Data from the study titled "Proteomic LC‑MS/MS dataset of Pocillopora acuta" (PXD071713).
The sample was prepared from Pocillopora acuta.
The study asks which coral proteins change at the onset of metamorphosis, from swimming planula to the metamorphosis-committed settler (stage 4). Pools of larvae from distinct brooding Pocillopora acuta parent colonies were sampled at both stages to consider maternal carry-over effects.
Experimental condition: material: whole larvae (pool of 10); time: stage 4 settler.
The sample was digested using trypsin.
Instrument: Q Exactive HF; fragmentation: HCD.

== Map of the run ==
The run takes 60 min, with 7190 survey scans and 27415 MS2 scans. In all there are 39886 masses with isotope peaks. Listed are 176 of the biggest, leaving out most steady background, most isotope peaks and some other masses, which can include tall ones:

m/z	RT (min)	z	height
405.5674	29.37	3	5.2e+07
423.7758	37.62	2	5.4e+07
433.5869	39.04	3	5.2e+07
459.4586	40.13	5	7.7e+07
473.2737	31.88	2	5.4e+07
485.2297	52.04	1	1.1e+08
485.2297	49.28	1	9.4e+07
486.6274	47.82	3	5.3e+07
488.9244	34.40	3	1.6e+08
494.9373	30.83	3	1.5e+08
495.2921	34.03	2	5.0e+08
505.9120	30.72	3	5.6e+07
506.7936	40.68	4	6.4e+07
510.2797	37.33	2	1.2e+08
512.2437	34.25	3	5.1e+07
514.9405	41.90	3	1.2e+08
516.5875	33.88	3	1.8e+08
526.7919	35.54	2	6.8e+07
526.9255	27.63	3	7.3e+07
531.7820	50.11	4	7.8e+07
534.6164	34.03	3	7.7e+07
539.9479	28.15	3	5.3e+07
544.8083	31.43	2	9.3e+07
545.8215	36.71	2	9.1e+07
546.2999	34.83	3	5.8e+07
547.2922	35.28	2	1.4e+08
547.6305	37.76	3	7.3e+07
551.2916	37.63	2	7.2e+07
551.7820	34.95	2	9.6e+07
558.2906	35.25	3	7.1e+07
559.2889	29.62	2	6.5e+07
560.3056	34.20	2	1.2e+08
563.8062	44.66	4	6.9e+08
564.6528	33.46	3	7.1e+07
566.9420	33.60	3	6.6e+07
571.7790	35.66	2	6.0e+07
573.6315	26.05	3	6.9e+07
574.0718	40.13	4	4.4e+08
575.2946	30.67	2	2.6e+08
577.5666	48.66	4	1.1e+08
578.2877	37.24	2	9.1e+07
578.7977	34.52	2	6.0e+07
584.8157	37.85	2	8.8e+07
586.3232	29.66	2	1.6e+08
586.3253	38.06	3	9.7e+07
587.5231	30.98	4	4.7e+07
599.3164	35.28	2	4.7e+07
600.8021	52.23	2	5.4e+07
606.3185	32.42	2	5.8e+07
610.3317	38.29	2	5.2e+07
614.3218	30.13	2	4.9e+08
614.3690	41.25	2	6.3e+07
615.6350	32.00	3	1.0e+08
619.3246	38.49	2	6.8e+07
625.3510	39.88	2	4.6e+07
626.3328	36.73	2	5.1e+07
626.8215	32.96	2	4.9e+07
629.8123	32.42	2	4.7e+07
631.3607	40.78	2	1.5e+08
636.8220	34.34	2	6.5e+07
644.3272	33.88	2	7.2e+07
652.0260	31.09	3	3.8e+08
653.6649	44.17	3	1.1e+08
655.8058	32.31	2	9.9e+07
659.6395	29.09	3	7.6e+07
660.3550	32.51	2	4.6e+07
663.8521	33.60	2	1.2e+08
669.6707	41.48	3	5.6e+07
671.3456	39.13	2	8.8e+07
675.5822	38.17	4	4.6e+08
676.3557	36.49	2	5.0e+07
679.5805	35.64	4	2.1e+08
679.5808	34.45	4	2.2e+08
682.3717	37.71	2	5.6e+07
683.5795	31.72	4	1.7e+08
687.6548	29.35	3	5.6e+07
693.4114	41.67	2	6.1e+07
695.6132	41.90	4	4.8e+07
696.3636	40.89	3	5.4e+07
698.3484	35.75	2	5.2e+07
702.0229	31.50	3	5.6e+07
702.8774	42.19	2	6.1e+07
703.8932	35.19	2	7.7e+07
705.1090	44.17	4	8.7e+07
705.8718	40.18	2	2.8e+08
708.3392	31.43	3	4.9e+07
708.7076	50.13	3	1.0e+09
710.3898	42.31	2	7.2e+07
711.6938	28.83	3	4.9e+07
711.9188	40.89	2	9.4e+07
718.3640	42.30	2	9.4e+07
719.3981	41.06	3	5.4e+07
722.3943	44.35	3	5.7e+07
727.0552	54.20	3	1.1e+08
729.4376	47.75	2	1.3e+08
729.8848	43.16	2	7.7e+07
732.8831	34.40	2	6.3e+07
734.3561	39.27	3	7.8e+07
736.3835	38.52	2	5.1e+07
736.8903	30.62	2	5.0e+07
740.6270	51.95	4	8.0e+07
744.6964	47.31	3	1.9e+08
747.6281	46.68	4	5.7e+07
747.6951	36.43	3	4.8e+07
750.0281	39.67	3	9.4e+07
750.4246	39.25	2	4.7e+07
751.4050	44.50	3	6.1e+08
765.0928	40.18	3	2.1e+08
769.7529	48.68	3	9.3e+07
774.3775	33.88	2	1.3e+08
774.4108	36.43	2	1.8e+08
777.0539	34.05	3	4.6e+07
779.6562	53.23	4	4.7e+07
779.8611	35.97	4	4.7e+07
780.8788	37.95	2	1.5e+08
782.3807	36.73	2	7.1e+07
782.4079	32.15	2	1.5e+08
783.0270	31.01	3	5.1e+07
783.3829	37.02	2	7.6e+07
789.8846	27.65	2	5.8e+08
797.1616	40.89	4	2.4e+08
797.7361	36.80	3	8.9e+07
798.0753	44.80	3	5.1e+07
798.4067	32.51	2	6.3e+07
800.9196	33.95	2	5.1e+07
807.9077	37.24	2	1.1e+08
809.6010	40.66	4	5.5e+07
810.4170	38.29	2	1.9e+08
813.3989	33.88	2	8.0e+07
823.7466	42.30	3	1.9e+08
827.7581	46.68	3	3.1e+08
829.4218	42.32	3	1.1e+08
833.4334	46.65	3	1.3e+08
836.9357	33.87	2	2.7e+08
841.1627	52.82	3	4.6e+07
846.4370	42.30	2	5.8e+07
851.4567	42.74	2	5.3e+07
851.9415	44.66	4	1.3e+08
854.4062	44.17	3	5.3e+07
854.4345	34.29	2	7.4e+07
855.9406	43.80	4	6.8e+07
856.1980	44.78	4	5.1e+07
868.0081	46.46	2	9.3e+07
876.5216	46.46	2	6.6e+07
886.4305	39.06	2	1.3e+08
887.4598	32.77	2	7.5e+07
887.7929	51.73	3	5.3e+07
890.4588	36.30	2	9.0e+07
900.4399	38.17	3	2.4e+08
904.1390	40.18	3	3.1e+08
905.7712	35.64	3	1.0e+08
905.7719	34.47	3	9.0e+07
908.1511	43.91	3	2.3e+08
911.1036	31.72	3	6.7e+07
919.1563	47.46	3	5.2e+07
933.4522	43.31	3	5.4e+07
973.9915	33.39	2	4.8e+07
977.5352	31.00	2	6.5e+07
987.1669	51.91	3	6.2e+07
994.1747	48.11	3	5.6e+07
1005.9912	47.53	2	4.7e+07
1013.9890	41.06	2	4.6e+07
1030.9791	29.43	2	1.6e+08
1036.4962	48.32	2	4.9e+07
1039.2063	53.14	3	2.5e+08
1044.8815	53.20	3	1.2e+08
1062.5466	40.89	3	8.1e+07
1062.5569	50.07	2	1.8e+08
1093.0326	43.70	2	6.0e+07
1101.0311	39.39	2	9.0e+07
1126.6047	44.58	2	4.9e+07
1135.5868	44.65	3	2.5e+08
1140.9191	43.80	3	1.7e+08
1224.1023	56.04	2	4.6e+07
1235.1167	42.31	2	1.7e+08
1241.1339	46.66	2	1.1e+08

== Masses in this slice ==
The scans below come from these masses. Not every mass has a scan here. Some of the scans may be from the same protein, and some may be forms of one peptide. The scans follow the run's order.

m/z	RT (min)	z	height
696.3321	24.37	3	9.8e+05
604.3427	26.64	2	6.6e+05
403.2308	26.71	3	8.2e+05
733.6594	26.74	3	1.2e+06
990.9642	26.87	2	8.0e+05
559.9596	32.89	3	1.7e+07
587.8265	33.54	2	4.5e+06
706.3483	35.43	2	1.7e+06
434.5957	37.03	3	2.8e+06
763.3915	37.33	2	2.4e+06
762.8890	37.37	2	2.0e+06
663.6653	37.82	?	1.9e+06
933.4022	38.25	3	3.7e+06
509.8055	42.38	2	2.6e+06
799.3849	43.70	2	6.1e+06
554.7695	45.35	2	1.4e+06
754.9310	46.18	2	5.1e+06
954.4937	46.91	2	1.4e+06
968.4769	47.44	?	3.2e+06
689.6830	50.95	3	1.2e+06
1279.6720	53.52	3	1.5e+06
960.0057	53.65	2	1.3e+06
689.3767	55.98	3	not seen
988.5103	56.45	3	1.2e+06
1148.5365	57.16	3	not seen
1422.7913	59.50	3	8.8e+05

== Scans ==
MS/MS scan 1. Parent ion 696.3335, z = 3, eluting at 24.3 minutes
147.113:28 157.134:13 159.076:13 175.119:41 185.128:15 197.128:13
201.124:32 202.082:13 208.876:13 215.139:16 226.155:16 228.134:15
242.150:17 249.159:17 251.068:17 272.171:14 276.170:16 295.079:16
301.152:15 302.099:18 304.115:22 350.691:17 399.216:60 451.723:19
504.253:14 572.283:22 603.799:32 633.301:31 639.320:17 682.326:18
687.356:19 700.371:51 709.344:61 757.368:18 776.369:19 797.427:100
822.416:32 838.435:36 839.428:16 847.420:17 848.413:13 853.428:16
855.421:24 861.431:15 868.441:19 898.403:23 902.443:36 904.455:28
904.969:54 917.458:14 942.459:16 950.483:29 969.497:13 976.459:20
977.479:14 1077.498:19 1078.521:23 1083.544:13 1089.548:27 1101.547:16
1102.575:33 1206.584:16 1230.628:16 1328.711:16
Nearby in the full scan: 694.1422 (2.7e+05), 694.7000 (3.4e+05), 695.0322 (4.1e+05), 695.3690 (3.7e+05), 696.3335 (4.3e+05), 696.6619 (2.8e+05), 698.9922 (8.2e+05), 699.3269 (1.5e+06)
Annotated peaks:
175.119 y1 +R
504.253 y5
700.371 y7 +PV
350.691 y7^2
797.427 y8 +P
399.216 y8^2
969.497 y10 +TA
1083.544 y11 +N
1230.628 y12 +F
853.428 y16^2
295.079 b2 +M(ox)M(ox)
Shortlist:
1) M(ox)M(ox)SPIQHFNTAPPVGSANR (prob. 99%)
Source protein: Purple acid phosphatase (pdam_00012399, A0A3M6TYY5, Pocillopora damicornis)

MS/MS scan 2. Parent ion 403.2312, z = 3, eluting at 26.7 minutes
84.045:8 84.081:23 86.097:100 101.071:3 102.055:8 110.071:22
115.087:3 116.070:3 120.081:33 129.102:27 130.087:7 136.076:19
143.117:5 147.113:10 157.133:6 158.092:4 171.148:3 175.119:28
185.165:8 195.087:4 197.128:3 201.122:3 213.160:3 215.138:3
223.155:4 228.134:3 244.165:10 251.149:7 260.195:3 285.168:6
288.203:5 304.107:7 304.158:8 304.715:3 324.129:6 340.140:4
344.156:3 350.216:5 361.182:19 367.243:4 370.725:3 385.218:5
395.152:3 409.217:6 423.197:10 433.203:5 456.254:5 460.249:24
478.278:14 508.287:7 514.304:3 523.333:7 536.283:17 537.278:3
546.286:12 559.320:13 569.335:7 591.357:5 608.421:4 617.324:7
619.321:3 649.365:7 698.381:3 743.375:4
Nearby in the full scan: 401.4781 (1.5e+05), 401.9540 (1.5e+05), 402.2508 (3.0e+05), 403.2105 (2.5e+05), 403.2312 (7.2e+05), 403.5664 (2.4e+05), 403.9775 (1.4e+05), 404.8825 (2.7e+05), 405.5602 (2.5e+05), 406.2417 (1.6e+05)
Annotated peaks:
175.119 y1 +R
304.158 y2 +E
433.203 y3 +E
546.286 y4 +L
617.324 y5 +A
251.149 b2 +HL
350.216 b3 +V
478.278 b4 +Q
591.357 b5 +I
158.092 y1-NH3
508.287 b9-H2O^2
223.155 a2
84.045 immonium E-H2O
86.097 immonium L/I
101.071 immonium Q
102.055 immonium E
110.071 immonium H
Shortlist:
1) HLVQIALEER (prob. 99%)
Source protein: Rhodanese domain-containing protein (pdam_00004704, A0A3M6UCP0, Pocillopora damicornis)

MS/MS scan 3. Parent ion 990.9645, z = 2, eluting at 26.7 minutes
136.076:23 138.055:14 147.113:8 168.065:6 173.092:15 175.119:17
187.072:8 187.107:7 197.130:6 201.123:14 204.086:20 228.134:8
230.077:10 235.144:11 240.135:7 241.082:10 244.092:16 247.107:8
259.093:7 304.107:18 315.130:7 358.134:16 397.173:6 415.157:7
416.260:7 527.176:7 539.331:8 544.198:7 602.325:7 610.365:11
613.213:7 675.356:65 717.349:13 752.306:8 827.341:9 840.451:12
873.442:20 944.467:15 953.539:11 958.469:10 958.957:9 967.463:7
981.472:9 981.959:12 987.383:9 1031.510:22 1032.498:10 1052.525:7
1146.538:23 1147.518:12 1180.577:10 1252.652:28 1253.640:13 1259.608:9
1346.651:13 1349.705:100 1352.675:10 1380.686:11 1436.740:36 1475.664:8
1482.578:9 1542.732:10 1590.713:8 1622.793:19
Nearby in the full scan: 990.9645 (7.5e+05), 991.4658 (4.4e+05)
Annotated peaks:
175.119 y1 +R
416.260 y3 +IQ
602.325 y5 +AD
717.349 y6 +D
873.442 y8 +GV
944.467 y9 +A
1031.510 y10 +S
1146.538 y11 +D
1259.608 y12 +L
1346.651 y13 +S
1590.713 y15 +DE
235.144 a2
981.959 parent-H2O^2
228.134 int. AGV
136.076 immonium Y
Shortlist:
1) YVQDESLDSAGVDADIQR (prob. 99%)
Source protein: Uncharacterized protein (pdam_00018535, A0A3M6U124, Pocillopora damicornis)

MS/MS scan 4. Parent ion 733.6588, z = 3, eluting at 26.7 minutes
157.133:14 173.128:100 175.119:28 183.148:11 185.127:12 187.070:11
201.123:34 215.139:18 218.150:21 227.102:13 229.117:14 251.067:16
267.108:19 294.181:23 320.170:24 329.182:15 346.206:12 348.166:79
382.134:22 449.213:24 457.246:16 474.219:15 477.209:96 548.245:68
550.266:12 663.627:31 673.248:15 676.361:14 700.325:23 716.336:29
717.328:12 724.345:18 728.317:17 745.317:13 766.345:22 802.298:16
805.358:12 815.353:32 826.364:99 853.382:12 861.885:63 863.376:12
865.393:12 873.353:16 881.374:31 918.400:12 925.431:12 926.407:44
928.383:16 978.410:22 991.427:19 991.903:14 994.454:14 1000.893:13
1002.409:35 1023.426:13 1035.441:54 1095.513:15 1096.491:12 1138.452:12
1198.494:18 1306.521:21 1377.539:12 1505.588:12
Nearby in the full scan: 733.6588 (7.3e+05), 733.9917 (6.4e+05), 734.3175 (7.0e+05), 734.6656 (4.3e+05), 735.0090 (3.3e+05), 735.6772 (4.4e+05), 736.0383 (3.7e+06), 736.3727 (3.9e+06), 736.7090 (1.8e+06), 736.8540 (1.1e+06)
Annotated peaks:
218.150 y2 +AK
346.206 y3 +Q
1023.426 y8
1138.452 y9 +D
826.364 y14^2
861.885 y15^2 +A
926.407 y16^2 +E
663.627 y17^3 +H
348.166 b3 +(pyro)-QVH
477.209 b4 +E
548.245 b5 +A
716.336 b7 +PA
724.345 b13^2
991.427 b17^2
201.123 y2-NH3
329.182 y3-NH3
853.382 y15-NH3^2
320.170 a3
449.213 a4
215.139 int. TL
229.117 int. LD
267.108 int. HE
Shortlist:
1) (pyro)-QVHEAPAMTLDRDMC(cam)DQAK (prob. 99%)
Source protein: SCP domain-containing protein (pdam_00009151, A0A3M6U824, Pocillopora damicornis)
Further peaks fit a co-eluting peptide: TVDEHYQEYGYDNEYFK (3+, m/z 733.98): y2 294.181, y3 457.246, y5 700.325, b6 745.317, y6 815.353, y8 1035.441

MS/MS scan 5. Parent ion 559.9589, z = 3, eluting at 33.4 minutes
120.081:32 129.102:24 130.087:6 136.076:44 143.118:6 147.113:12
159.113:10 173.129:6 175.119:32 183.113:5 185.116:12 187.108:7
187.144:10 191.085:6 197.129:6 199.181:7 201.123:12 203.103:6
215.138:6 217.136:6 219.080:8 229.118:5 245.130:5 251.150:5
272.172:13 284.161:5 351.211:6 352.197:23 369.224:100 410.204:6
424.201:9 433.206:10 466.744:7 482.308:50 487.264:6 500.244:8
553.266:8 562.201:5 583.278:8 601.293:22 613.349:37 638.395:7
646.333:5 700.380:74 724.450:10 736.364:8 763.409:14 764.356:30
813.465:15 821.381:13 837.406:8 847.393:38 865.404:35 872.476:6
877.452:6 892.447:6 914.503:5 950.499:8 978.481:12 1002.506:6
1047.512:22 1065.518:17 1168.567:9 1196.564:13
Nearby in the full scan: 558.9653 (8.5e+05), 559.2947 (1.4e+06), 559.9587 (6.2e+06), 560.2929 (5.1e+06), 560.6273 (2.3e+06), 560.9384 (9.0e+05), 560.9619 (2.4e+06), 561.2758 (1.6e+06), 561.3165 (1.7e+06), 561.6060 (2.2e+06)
Annotated peaks:
147.113 y1 +K
837.406 y7
129.102 y1-H2O
130.087 y1-NH3
410.204 y7-H2O^2
120.081 immonium F
Shortlist:
1) KEAFVHKSVM(ox)DELK at M+1 (prob. 40%)
Source protein: Mago nashi (pdam_00003904, A0A3M6U661, Pocillopora damicornis), if the peptide is right

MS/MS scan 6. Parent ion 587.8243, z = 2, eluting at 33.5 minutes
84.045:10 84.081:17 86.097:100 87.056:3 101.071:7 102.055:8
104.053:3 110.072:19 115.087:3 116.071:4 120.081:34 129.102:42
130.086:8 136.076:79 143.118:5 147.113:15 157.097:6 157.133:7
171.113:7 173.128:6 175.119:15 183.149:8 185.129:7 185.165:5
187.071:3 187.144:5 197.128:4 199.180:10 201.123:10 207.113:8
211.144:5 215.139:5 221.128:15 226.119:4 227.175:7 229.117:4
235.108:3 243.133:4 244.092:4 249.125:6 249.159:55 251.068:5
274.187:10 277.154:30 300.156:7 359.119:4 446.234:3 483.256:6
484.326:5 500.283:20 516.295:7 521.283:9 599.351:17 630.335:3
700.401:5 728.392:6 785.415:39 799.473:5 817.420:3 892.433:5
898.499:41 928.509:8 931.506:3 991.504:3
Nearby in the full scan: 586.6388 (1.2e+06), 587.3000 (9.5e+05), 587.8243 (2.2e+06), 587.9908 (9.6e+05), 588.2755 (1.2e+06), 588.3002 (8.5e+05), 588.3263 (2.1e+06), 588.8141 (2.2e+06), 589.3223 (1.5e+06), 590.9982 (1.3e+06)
Annotated peaks:
175.119 y1 +R
274.187 y2 +V
500.283 y4 +PE
599.351 y5 +V
728.392 y6 +E
785.415 y7 +G
898.499 y8 +L
277.154 b2 +YL
483.256 y4-NH3
249.159 a2
143.118 int. LG-CO
171.113 int. LG
187.071 int. GE
197.128 int. VP
199.180 int. LL-CO
201.123 int. EV-CO
227.175 int. LL
229.117 int. EV
300.156 int. LGE
84.045 immonium E-H2O
86.097 immonium L/I
102.055 immonium E
136.076 immonium Y
Shortlist:
1) YLLGEVPEVR (prob. 99%)
Source protein: Rhodanese domain-containing protein (pdam_00004704, A0A3M6UCP0, Pocillopora damicornis)

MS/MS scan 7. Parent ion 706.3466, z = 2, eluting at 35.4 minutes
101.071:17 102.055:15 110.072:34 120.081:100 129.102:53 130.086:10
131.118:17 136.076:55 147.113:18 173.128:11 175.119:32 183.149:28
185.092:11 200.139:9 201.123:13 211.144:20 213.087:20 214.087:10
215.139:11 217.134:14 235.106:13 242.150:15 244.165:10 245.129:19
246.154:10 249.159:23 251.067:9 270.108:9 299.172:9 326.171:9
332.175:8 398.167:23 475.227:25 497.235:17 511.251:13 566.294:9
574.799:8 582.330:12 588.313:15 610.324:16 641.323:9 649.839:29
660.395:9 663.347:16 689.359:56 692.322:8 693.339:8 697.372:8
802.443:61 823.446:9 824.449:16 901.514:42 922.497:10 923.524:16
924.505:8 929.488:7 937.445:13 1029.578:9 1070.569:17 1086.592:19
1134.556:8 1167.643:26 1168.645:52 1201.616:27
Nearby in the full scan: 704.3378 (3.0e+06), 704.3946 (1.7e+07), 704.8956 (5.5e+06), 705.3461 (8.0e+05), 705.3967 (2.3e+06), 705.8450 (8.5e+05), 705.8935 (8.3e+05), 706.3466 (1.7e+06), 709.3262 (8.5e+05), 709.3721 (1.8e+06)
Annotated peaks: -
Shortlist: unknown

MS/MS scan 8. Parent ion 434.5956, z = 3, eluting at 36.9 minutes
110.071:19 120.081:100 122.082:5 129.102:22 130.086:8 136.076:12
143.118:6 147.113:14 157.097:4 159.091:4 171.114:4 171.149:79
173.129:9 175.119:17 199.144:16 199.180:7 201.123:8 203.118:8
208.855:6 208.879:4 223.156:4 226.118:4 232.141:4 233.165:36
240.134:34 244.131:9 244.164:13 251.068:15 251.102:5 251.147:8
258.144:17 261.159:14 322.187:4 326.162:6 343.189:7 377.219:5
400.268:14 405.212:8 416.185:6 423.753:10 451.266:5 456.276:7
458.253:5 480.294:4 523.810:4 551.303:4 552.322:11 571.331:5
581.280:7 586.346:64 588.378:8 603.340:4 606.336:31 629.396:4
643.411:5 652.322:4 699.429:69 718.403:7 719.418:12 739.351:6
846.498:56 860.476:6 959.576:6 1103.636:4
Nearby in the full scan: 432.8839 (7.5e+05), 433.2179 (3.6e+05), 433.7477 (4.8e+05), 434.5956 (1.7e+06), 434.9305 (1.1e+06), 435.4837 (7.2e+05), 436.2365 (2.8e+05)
Annotated peaks:
147.113 y1 +K
244.164 y2 +P
400.268 y3 +R
586.346 y4 +W
699.429 y5 +L
846.498 y6 +F
423.753 y6^2
959.576 y7 +L
480.294 y7^2
523.810 y8^2 +S
1103.636 y9 +G
552.322 y9^2
199.144 b2 +VV
456.276 b5 +GSL
129.102 y1-H2O
130.086 y1-NH3
171.149 a2
157.097 int. VG
173.129 int. SL-CO
201.123 int. SL
226.118 int. VGS-H2O
233.165 int. LF-CO
240.134 int. GSL-H2O
244.131 int. VGS
258.144 int. GSL
261.159 int. LF
343.189 int. WR
405.212 int. GSLF
603.340 int. FLWR
120.081 immonium F
159.091 immonium W
Shortlist:
1) VVGSLFLWRPK (prob. 99%)
Source protein: Uncharacterized protein (pdam_00011490, A0A3M6TUW3, Pocillopora damicornis)

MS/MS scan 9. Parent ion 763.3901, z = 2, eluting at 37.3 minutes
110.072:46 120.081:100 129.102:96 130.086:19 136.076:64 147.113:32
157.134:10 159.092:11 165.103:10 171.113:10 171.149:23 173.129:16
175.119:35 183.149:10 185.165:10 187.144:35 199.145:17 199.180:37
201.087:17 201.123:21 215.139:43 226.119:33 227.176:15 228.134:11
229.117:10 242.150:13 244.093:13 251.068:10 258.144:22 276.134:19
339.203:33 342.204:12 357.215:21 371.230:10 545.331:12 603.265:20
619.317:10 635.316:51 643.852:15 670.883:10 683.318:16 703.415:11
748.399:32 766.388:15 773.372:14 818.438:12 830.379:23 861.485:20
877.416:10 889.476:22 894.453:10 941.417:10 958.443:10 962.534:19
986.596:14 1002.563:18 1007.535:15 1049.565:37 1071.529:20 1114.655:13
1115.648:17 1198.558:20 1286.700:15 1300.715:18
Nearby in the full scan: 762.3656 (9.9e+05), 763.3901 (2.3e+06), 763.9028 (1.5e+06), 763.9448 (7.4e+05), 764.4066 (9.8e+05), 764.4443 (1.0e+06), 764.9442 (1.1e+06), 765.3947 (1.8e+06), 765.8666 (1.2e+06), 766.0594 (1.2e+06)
Annotated peaks:
175.119 y1 +R
635.316 y5
748.399 y6 +L
861.485 y7 +I
962.534 y8 +T
1049.565 y9 +S
201.087 b2 +EA
120.081 immonium F
Shortlist:
1) EAFQSTILPSFER at M+1 (prob. 99%)
Source protein: Uncharacterized protein (pdam_00004685, A0A3M6UCA1, Pocillopora damicornis)

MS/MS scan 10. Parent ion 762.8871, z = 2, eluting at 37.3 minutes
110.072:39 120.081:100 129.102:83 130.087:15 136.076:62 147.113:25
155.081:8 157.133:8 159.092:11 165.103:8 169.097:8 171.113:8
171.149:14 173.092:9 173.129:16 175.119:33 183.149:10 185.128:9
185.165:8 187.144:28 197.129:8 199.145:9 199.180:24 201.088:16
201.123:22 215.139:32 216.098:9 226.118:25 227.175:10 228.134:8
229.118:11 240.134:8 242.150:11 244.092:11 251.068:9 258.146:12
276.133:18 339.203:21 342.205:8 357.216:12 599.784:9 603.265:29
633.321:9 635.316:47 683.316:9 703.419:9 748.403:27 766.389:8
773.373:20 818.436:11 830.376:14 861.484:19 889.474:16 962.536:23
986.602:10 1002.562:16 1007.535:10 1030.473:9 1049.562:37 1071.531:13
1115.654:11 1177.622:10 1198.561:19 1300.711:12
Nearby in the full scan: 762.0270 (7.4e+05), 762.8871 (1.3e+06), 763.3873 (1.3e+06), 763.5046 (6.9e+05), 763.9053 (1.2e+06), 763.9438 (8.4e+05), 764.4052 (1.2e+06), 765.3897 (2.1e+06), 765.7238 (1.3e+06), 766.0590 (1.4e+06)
Annotated peaks:
175.119 y1 +R
635.316 y5
748.403 y6 +L
861.484 y7 +I
962.536 y8 +T
1049.562 y9 +S
1177.622 y10 +Q
201.088 b2 +EA
173.092 a2
120.081 immonium F
Shortlist:
1) EAFQSTILPSFER (prob. 99%)
Source protein: Uncharacterized protein (pdam_00004685, A0A3M6UCA1, Pocillopora damicornis)

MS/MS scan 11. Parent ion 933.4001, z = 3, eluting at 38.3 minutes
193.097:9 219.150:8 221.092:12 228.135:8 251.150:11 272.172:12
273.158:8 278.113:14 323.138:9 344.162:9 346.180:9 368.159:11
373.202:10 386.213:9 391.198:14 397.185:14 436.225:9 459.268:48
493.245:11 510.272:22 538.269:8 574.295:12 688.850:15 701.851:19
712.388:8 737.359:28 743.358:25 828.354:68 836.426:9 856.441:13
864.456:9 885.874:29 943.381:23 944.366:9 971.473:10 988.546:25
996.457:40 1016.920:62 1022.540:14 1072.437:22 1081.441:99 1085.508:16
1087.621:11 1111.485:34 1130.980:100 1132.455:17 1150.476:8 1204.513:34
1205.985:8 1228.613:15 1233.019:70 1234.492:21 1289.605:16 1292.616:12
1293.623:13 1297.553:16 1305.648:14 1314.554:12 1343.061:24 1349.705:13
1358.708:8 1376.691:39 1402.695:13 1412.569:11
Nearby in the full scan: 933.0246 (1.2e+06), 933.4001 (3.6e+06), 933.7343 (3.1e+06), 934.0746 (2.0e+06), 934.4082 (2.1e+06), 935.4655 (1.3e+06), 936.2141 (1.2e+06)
Annotated peaks:
346.180 y3 +NGR
459.268 y4 +L
574.295 y5 +D
737.359 y6 +Y
836.426 y7 +V
996.457 y8 +C(cam)
1111.485 y9 +D
1297.553 y11 +AD
1412.569 y12 +D
828.354 y14^2 +SR
885.874 y15^2 +D
943.381 y16^2 +D
1016.920 y17^2 +F
1081.441 y18^2 +E
1130.980 y19^2 +V
1204.513 y20^2 +F
1233.019 y21^2 +G
1314.554 y22^2 +Y
1343.061 y23^2 +G
391.198 b4
538.269 b5 +F
1072.437 y18-H2O^2
510.272 a5
193.097 int. GY-CO
221.092 int. GY
228.135 int. LN
278.113 int. GYG
368.159 int. YGF
Shortlist:
1) LGYGFVEFDDSRDADDC(cam)VYDLNGR (prob. 99%)
Source protein: RRM domain-containing protein (pdam_00007300, A0A3M6V1G2, Pocillopora damicornis)

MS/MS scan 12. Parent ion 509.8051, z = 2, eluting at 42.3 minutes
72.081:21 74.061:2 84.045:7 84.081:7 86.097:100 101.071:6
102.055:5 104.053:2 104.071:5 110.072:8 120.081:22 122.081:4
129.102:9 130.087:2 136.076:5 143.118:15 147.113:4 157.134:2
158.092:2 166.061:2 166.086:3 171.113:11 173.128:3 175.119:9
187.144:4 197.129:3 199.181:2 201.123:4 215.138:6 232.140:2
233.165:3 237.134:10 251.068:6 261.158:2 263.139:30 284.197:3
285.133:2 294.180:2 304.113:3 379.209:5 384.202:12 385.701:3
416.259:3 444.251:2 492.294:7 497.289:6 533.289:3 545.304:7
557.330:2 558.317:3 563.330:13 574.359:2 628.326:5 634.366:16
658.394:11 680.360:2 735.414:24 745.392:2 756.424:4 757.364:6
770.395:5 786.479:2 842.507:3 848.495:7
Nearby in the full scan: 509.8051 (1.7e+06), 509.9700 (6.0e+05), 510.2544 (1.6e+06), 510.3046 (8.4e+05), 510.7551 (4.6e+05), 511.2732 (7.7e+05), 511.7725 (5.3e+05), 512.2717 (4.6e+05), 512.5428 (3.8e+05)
Annotated peaks:
175.119 y1 +R
232.140 y2 +G
379.209 y3 +F
492.294 y4 +L
563.330 y5 +A
634.366 y6 +A
735.414 y7 +T
848.495 y8 +L
171.113 b2 +GL
284.197 b3 +L
158.092 y1-NH3
143.118 a2
187.144 int. LT-CO
197.129 int. LT-H2O
215.138 int. LT
233.165 int. LF-CO
261.158 int. LF
74.061 immonium T
86.097 immonium L/I
120.081 immonium F
Shortlist:
1) GLLTAALFGR (prob. 99%)
Source protein: CN hydrolase domain-containing protein (pdam_00003756, A0A3M6UEC1, Pocillopora damicornis)

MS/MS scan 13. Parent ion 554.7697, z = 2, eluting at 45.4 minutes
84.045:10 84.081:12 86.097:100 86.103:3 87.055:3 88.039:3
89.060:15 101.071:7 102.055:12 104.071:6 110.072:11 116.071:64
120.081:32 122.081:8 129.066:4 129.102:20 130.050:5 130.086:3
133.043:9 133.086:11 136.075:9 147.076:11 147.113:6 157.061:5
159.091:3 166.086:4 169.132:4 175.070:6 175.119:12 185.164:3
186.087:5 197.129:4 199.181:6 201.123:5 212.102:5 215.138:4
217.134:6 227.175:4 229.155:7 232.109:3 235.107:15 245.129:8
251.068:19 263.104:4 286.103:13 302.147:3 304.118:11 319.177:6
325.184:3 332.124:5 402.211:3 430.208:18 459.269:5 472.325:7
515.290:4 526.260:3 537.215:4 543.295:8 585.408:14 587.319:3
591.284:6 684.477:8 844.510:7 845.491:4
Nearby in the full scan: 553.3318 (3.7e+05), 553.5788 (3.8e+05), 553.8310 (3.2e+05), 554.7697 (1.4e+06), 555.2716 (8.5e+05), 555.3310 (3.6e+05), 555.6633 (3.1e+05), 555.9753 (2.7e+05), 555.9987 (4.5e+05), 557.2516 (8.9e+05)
Annotated peaks: -
Shortlist: none found

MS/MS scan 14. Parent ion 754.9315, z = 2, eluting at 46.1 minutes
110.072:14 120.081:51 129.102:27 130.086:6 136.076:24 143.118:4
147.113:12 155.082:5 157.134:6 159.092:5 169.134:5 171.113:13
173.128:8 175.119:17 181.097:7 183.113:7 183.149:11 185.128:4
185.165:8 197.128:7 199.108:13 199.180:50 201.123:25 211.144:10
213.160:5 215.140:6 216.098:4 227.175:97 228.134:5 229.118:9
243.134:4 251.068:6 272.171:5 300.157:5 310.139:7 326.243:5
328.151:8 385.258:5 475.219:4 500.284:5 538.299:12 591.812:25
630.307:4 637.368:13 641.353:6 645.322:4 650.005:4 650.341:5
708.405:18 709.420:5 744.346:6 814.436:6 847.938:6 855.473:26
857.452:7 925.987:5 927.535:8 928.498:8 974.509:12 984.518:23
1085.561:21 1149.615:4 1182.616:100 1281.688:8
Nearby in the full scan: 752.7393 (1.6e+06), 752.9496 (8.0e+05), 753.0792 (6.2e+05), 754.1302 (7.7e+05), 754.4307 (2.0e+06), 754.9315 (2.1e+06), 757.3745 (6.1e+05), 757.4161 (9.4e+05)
Annotated peaks:
175.119 y1 +R
538.299 y4 +SLY
637.368 y5 +V
708.405 y6 +A
855.473 y7 +F
984.518 y8 +E
1085.561 y9 +T
1182.616 y10 +P
591.812 y10^2
1281.688 y11 +V
227.175 b2 +LL
326.243 b3 +V
199.180 a2
143.118 int. AV-CO
169.134 int. VP-CO
171.113 int. AV
173.128 int. SL-CO
181.097 int. PT-H2O
183.113 int. SL-H2O
185.165 int. LV-CO
197.128 int. VP
199.108 int. PT
201.123 int. SL
213.160 int. LV
310.139 int. PTE-H2O
328.151 int. PTE
475.219 int. PTEF
645.322 int. PTEFAV
120.081 immonium F
136.076 immonium Y
Shortlist:
1) LLVPTEFAVSLYR at M+1 (prob. 99%)
Source protein: Rhodanese domain-containing protein (pdam_00004704, A0A3M6UCP0, Pocillopora damicornis)

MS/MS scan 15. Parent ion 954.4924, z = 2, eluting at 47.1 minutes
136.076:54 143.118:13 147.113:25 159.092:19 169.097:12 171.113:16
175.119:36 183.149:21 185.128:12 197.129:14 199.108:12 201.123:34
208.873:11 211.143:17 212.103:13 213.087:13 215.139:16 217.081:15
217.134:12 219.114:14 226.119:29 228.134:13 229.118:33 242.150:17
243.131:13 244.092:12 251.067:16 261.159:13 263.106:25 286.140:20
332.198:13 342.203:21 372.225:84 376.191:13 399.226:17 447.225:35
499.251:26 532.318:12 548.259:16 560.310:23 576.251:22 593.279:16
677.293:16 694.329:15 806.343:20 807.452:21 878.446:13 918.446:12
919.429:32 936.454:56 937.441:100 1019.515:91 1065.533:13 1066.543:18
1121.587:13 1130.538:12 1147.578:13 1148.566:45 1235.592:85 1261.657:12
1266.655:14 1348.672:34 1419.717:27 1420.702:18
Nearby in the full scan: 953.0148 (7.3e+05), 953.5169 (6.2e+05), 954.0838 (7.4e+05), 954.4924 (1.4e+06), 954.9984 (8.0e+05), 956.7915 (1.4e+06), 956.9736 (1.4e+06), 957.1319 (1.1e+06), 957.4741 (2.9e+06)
Annotated peaks:
175.119 y1 +R
1019.515 y8
1148.566 y9 +E
1235.592 y10 +S
1348.672 y11 +I
1419.717 y12 +A
229.118 b2 +LD
342.203 b3 +I
560.310 b5 +FA
1130.538 y9-H2O
201.123 a2
532.318 a5
332.198 int. IFA
447.225 int. DIFA
136.076 immonium Y
Shortlist:
1) LDIFAISEPDENLLYR (prob. 99%)
Source protein: Afadin (pdam_00007299, A0A3M6V1P8, Pocillopora damicornis)

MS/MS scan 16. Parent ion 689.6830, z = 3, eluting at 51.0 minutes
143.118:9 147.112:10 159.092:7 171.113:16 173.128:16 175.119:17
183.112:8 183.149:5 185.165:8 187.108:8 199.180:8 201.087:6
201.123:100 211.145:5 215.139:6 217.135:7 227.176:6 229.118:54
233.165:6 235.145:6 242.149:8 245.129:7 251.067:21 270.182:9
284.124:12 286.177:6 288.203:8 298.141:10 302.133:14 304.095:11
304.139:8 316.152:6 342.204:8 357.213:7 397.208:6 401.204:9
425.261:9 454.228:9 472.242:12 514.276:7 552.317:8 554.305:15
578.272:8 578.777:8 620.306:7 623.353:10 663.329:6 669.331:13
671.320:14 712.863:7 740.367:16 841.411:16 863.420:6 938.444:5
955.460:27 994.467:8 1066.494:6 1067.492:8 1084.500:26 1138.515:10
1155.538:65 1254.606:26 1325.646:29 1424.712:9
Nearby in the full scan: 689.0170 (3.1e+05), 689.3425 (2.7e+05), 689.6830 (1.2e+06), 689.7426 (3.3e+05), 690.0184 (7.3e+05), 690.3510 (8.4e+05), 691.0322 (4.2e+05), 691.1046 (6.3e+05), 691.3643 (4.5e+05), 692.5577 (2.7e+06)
Annotated peaks:
175.119 y1 +R
288.203 y2 +I
425.261 y3 +H
554.305 y4 +E
669.331 y5 +D
740.367 y6 +A
841.411 y7 +T
955.460 y8 +N
1084.500 y9 +E
1155.538 y10 +A
578.272 y10^2
1254.606 y11 +V
1325.646 y12 +A
663.329 y12^2
1424.712 y13 +V
712.863 y13^2
863.420 y16^2 +DSV
229.118 b2 +DL
342.204 b3 +I
1066.494 y9-H2O
1138.515 y10-NH3
201.123 a2
143.118 int. VA-CO
171.113 int. VA
187.108 int. SV
199.180 int. LI-CO
201.087 int. AE
227.176 int. LI
242.149 int. AVA
270.182 int. VVA
284.124 int. DSV-H2O
286.177 int. SVV
298.141 int. IDS-H2O
302.133 int. DSV
316.152 int. IDS
357.213 int. SVVA
401.204 int. DSVV
578.777 y10^2 isotope
1067.492 y9-H2O isotope
Shortlist:
1) DLIDSVVAVAENTADEHIR (prob. 99%)
Source protein: Afadin (pdam_00007299, A0A3M6V1P8, Pocillopora damicornis)

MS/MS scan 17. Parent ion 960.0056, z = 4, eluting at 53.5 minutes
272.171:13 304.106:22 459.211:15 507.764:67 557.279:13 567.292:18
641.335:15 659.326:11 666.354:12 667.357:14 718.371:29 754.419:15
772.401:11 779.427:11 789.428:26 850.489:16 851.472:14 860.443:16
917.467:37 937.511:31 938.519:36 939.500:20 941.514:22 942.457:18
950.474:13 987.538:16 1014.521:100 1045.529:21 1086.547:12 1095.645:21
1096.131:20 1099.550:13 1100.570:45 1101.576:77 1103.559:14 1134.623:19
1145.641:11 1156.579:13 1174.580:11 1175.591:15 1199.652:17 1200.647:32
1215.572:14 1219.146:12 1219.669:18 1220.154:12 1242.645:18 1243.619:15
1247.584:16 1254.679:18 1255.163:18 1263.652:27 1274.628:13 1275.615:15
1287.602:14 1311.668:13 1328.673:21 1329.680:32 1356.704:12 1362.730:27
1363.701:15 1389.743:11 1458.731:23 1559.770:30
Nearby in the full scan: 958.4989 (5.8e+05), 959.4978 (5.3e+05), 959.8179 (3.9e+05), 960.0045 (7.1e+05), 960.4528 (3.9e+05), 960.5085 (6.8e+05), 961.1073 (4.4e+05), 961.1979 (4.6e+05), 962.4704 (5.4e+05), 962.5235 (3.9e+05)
Annotated peaks:
718.371 y6
860.443 y8 +AA
917.467 y9 +G
1014.521 y10 +P
507.764 y10^2
1242.645 y12 +DI
1095.645 y21^2
1219.146 y23^2 +SC(cam)
1254.679 y24^2 +A
459.211 b4
659.326 b6 +SL
772.401 b7 +L
1215.572 b11
1328.673 b12 +L
1329.680 b12 isotope
Shortlist:
1) SELESLLADEQLASC(cam)PVLLLGNKIDIPGAASEDVIR at M+1 (prob. 55%)
2) SELESLLADEQLASC(cam)PVLLLGN(deam)KIDIPGAASEDVIR (prob. 30%)
A deamidated peptide is hard to tell from a heavier isotope of the unmodified one.
Source protein: small monomeric GTPase (pdam_00015320, A0A3M6ULV6, Pocillopora damicornis)

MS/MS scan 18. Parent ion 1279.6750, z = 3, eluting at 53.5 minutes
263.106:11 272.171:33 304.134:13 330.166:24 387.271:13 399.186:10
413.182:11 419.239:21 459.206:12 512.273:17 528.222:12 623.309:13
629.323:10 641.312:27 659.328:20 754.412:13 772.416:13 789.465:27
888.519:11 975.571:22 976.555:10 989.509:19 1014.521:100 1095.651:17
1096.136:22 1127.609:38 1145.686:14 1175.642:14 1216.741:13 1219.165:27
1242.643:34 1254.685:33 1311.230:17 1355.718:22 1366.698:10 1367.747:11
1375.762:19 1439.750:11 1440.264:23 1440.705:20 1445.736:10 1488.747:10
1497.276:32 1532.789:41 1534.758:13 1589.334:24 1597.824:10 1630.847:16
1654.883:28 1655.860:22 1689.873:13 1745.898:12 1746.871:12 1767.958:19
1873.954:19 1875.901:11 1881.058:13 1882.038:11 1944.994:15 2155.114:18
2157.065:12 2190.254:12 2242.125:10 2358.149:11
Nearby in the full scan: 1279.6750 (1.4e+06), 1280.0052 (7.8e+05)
Annotated peaks:
387.271 y3 +VIR
1014.521 y10
1127.609 y11 +I
1242.643 y12 +D
1355.718 y13 +I
1597.824 y15 +NK
1654.883 y16 +G
1767.958 y17 +L
1881.058 y18 +L
2190.254 y21 +PVL
1175.642 y22^2 +C(cam)
1219.165 y23^2 +S
1254.685 y24^2 +A
1311.230 y25^2 +L
1439.750 y27^2 +EQ
1497.276 y28^2 +D
1532.789 y29^2 +A
1589.334 y30^2 +L
330.166 b3 +SEL
459.206 b4 +E
659.328 b6 +SL
772.416 b7 +L
1488.747 y28-NH3^2
528.222 b5-H2O
641.312 b6-H2O
754.412 b7-H2O
1440.264 y27^2 isotope
Shortlist:
1) SELESLLADEQLASC(cam)PVLLLGNKIDIPGAASEDVIR at M+1 (prob. 99%)
Source protein: small monomeric GTPase (pdam_00015320, A0A3M6ULV6, Pocillopora damicornis)

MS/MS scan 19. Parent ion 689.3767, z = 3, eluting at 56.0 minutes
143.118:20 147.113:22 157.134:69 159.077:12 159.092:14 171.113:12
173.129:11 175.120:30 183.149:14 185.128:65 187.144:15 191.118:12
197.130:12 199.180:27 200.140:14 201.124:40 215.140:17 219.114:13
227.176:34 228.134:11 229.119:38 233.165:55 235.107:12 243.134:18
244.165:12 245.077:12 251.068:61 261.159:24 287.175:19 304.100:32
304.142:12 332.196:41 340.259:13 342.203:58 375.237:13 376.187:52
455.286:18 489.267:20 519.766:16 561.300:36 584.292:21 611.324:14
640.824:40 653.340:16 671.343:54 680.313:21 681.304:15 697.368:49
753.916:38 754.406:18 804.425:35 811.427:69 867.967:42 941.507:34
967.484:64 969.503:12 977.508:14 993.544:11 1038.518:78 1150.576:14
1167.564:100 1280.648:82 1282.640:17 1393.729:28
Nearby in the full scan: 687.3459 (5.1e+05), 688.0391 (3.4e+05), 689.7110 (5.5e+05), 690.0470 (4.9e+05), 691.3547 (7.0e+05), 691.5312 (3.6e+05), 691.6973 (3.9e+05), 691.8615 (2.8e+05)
Annotated peaks:
175.120 y1 +R
375.237 y3 +IS
561.300 y5 +GE
804.425 y7 +DK
967.484 y8 +Y
1038.518 y9 +A
519.766 y9^2
1167.564 y10 +E
584.292 y10^2
1280.648 y11 +L
640.824 y11^2
1393.729 y12 +L
697.368 y12^2
753.916 y13^2 +L
811.427 y14^2 +D
867.967 y15^2 +L
941.507 y16^2 +F
185.128 b2 +LA
332.196 b3 +F
157.134 a2
173.129 int. IS-CO
191.118 int. AF-CO
199.180 int. LL-CO
201.124 int. IS
215.140 int. LE-CO
219.114 int. AF
227.176 int. LL
229.119 int. LD
233.165 int. FL-CO
235.107 int. AY
243.134 int. LE
261.159 int. FL
340.259 int. LLL
342.203 int. LDL
376.187 int. FLD
455.286 int. LDLL
489.267 int. FLDL
Shortlist:
1) LAFLDLLLEAYDKGEISR (prob. 99%)
Source protein: Cytochrome P450 (pdam_00021920, A0A3M6UHW2, Pocillopora damicornis)

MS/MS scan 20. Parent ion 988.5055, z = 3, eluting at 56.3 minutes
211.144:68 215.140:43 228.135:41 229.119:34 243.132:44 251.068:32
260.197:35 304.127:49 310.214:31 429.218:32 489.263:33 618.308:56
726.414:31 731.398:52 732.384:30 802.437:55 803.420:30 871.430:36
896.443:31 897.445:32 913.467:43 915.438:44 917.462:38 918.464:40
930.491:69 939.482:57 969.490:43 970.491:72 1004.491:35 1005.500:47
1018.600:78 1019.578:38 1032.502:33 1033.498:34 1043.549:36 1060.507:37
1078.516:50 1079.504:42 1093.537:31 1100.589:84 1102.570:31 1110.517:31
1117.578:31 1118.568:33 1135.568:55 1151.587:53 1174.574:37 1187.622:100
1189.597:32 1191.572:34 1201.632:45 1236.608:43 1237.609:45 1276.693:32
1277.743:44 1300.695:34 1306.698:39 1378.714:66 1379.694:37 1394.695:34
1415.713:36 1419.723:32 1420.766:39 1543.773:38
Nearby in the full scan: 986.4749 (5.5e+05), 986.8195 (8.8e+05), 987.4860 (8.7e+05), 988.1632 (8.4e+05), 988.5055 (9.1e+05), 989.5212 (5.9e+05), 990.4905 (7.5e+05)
Annotated peaks:
260.197 y2 +LK
489.263 y4 +ND
618.308 y5 +E
731.398 y6 +I
802.437 y7 +A
930.491 y8 +Q
1100.589 y10 +GI
1187.622 y11 +S
1300.695 y12 +L
1415.713 y13 +D
1543.773 y15 +GA
915.438 b9
1078.516 b10 +Y
1191.572 b11 +L
913.467 y8-NH3
1237.609 y23-NH3^2
897.445 b9-H2O
1060.507 b10-H2O
1174.574 b11-NH3
Shortlist:
1) AAQSLSELDYLVQGADLSGIQAIENDLK at M+2 (prob. 95%)
2) AAQSLSELDYLVQ(deam)GADLSGIQAIENDLK at M+1 (prob. 5%)
A deamidated peptide is hard to tell from a heavier isotope of the unmodified one.
Source protein: Conserved oligomeric Golgi complex subunit 5 (PMEA_00005026, A0AAU9WEC4, Pocillopora meandrina)

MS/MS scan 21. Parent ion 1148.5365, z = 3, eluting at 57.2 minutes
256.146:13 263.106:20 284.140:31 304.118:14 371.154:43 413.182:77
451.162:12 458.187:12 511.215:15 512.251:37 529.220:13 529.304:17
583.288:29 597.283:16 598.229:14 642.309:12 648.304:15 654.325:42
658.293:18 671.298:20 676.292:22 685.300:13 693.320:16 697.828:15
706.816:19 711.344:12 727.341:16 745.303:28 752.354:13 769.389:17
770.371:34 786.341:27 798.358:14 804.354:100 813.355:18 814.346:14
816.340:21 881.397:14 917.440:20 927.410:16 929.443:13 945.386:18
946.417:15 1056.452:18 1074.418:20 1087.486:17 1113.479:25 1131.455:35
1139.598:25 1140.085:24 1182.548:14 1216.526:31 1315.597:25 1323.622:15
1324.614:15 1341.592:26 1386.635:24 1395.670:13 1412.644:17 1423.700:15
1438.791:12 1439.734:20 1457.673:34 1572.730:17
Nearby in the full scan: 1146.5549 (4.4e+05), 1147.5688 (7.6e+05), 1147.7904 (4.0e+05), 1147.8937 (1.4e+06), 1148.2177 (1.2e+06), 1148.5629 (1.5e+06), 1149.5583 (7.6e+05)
Annotated peaks: -
Shortlist: no confident match

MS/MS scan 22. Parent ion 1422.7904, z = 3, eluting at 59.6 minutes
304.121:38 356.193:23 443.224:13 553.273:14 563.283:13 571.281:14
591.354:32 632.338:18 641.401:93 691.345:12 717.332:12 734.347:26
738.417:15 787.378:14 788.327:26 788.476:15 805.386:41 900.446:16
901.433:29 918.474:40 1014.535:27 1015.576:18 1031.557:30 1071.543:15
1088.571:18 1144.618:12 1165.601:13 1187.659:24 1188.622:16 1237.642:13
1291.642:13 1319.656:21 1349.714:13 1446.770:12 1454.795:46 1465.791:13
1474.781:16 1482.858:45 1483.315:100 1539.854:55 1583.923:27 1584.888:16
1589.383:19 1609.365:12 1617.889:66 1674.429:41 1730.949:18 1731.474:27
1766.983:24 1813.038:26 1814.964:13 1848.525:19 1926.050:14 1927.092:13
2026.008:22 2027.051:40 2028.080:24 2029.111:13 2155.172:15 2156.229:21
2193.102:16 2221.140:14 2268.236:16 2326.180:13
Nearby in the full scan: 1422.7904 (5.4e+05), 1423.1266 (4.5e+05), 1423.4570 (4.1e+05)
Annotated peaks:
641.401 y6
788.476 y7 +F
1015.576 y9 +NL
1144.618 y10 +E
1482.858 y13 +PLK
1583.923 y14 +T
1813.038 y16 +TQ
2155.172 y19 +QTL
1483.315 y27^2
1539.854 y28^2 +L
1589.383 y29^2 +V
1617.889 y30^2 +G
1674.429 y31^2 +L
356.193 b3 +NIQ
443.224 b4 +S
571.281 b5 +Q
734.347 b6 +Y
805.386 b7 +A
918.474 b8 +I
1031.557 b9 +L
1088.571 b10 +G
1187.659 b11 +V
1454.795 b14 +LGP
1474.781 y27-NH3^2
1609.365 y30-NH3^2
553.273 b5-H2O
717.332 b6-NH3
787.378 b7-H2O
900.446 b8-H2O
901.433 b8-NH3
1014.535 b9-NH3
1071.543 b10-NH3
1730.949 b32-NH3^2
Shortlist:
1) NIQSQYAILGVLGPNSTQLLQTLTQTPLKENLFPANIVK at M+1 (prob. 99%)
Source protein: Rhodanese domain-containing protein (pdam_00004704, A0A3M6UCP0, Pocillopora damicornis)

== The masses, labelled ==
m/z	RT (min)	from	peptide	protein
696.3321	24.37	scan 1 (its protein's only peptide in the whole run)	M(ox)M(ox)SPIQHFNTAPPVGSANR	Purple acid phosphatase (A0A3M6TYY5) (rests on one peptide)
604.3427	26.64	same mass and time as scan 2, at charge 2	HLVQIALEER	Rhodanese domain-containing protein (A0A3M6UCP0)
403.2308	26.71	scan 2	HLVQIALEER	Rhodanese domain-containing protein (A0A3M6UCP0)
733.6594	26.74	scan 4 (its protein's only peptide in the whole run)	(pyro)-QVHEAPAMTLDRDMC(cam)DQAK	SCP domain-containing protein (A0A3M6U824) (rests on one peptide)
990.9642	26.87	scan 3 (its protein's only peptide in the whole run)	YVQDESLDSAGVDADIQR	Uncharacterized protein (A0A3M6U124) (rests on one peptide)
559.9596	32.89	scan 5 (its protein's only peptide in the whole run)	KEAFVHKSVM(ox)DELK at M+1 (only a guess)	Mago nashi (A0A3M6U661), if the peptide is right (rests on one peptide)
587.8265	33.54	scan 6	YLLGEVPEVR	Rhodanese domain-containing protein (A0A3M6UCP0)
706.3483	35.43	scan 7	unknown	-
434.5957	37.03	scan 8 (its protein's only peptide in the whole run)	VVGSLFLWRPK	Uncharacterized protein (A0A3M6TUW3) (rests on one peptide)
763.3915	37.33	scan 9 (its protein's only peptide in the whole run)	EAFQSTILPSFER at M+1	Uncharacterized protein (A0A3M6UCA1) (rests on one peptide)
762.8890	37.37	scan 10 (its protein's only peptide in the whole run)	EAFQSTILPSFER	Uncharacterized protein (A0A3M6UCA1) (rests on one peptide)
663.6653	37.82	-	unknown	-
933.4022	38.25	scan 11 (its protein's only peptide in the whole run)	LGYGFVEFDDSRDADDC(cam)VYDLNGR	RRM domain-containing protein (A0A3M6V1G2) (rests on one peptide)
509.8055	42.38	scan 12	GLLTAALFGR	CN hydrolase domain-containing protein (A0A3M6UEC1)
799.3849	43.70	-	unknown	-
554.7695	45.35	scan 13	unknown	-
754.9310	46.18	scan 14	LLVPTEFAVSLYR at M+1	Rhodanese domain-containing protein (A0A3M6UCP0)
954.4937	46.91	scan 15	LDIFAISEPDENLLYR	Afadin (A0A3M6V1P8)
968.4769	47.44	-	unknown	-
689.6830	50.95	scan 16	DLIDSVVAVAENTADEHIR	Afadin (A0A3M6V1P8)
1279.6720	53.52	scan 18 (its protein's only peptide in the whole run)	SELESLLADEQLASC(cam)PVLLLGNKIDIPGAASEDVIR at M+1	small monomeric GTPase (A0A3M6ULV6) (rests on one peptide)
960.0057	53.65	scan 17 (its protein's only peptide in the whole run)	SELESLLADEQLASC(cam)PVLLLGNKIDIPGAASEDVIR at M+1 (uncertain)	small monomeric GTPase (A0A3M6ULV6) (rests on one peptide)
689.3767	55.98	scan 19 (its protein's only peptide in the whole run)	LAFLDLLLEAYDKGEISR	Cytochrome P450 (A0A3M6UHW2) (rests on one peptide)
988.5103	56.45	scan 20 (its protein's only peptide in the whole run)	AAQSLSELDYLVQGADLSGIQAIENDLK at M+2	Conserved oligomeric Golgi complex subunit 5 (A0AAU9WEC4) (rests on one peptide)
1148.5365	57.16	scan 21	unknown	-
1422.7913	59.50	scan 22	NIQSQYAILGVLGPNSTQLLQTLTQTPLKENLFPANIVK at M+1	Rhodanese domain-containing protein (A0A3M6UCP0)

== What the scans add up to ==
- Scans 2, 6, 14 and 22: 4 peptides of Rhodanese domain-containing protein (pdam_00004704, A0A3M6UCP0, Pocillopora damicornis). These scans cover residues 374-383, 622-660, 687-699 and 774-783 of its 865 residues.
- Scans 15 and 16: 2 peptides of Afadin (pdam_00007299, A0A3M6V1P8, Pocillopora damicornis). These scans cover residues 26-41 and 954-972 of its 2273 residues.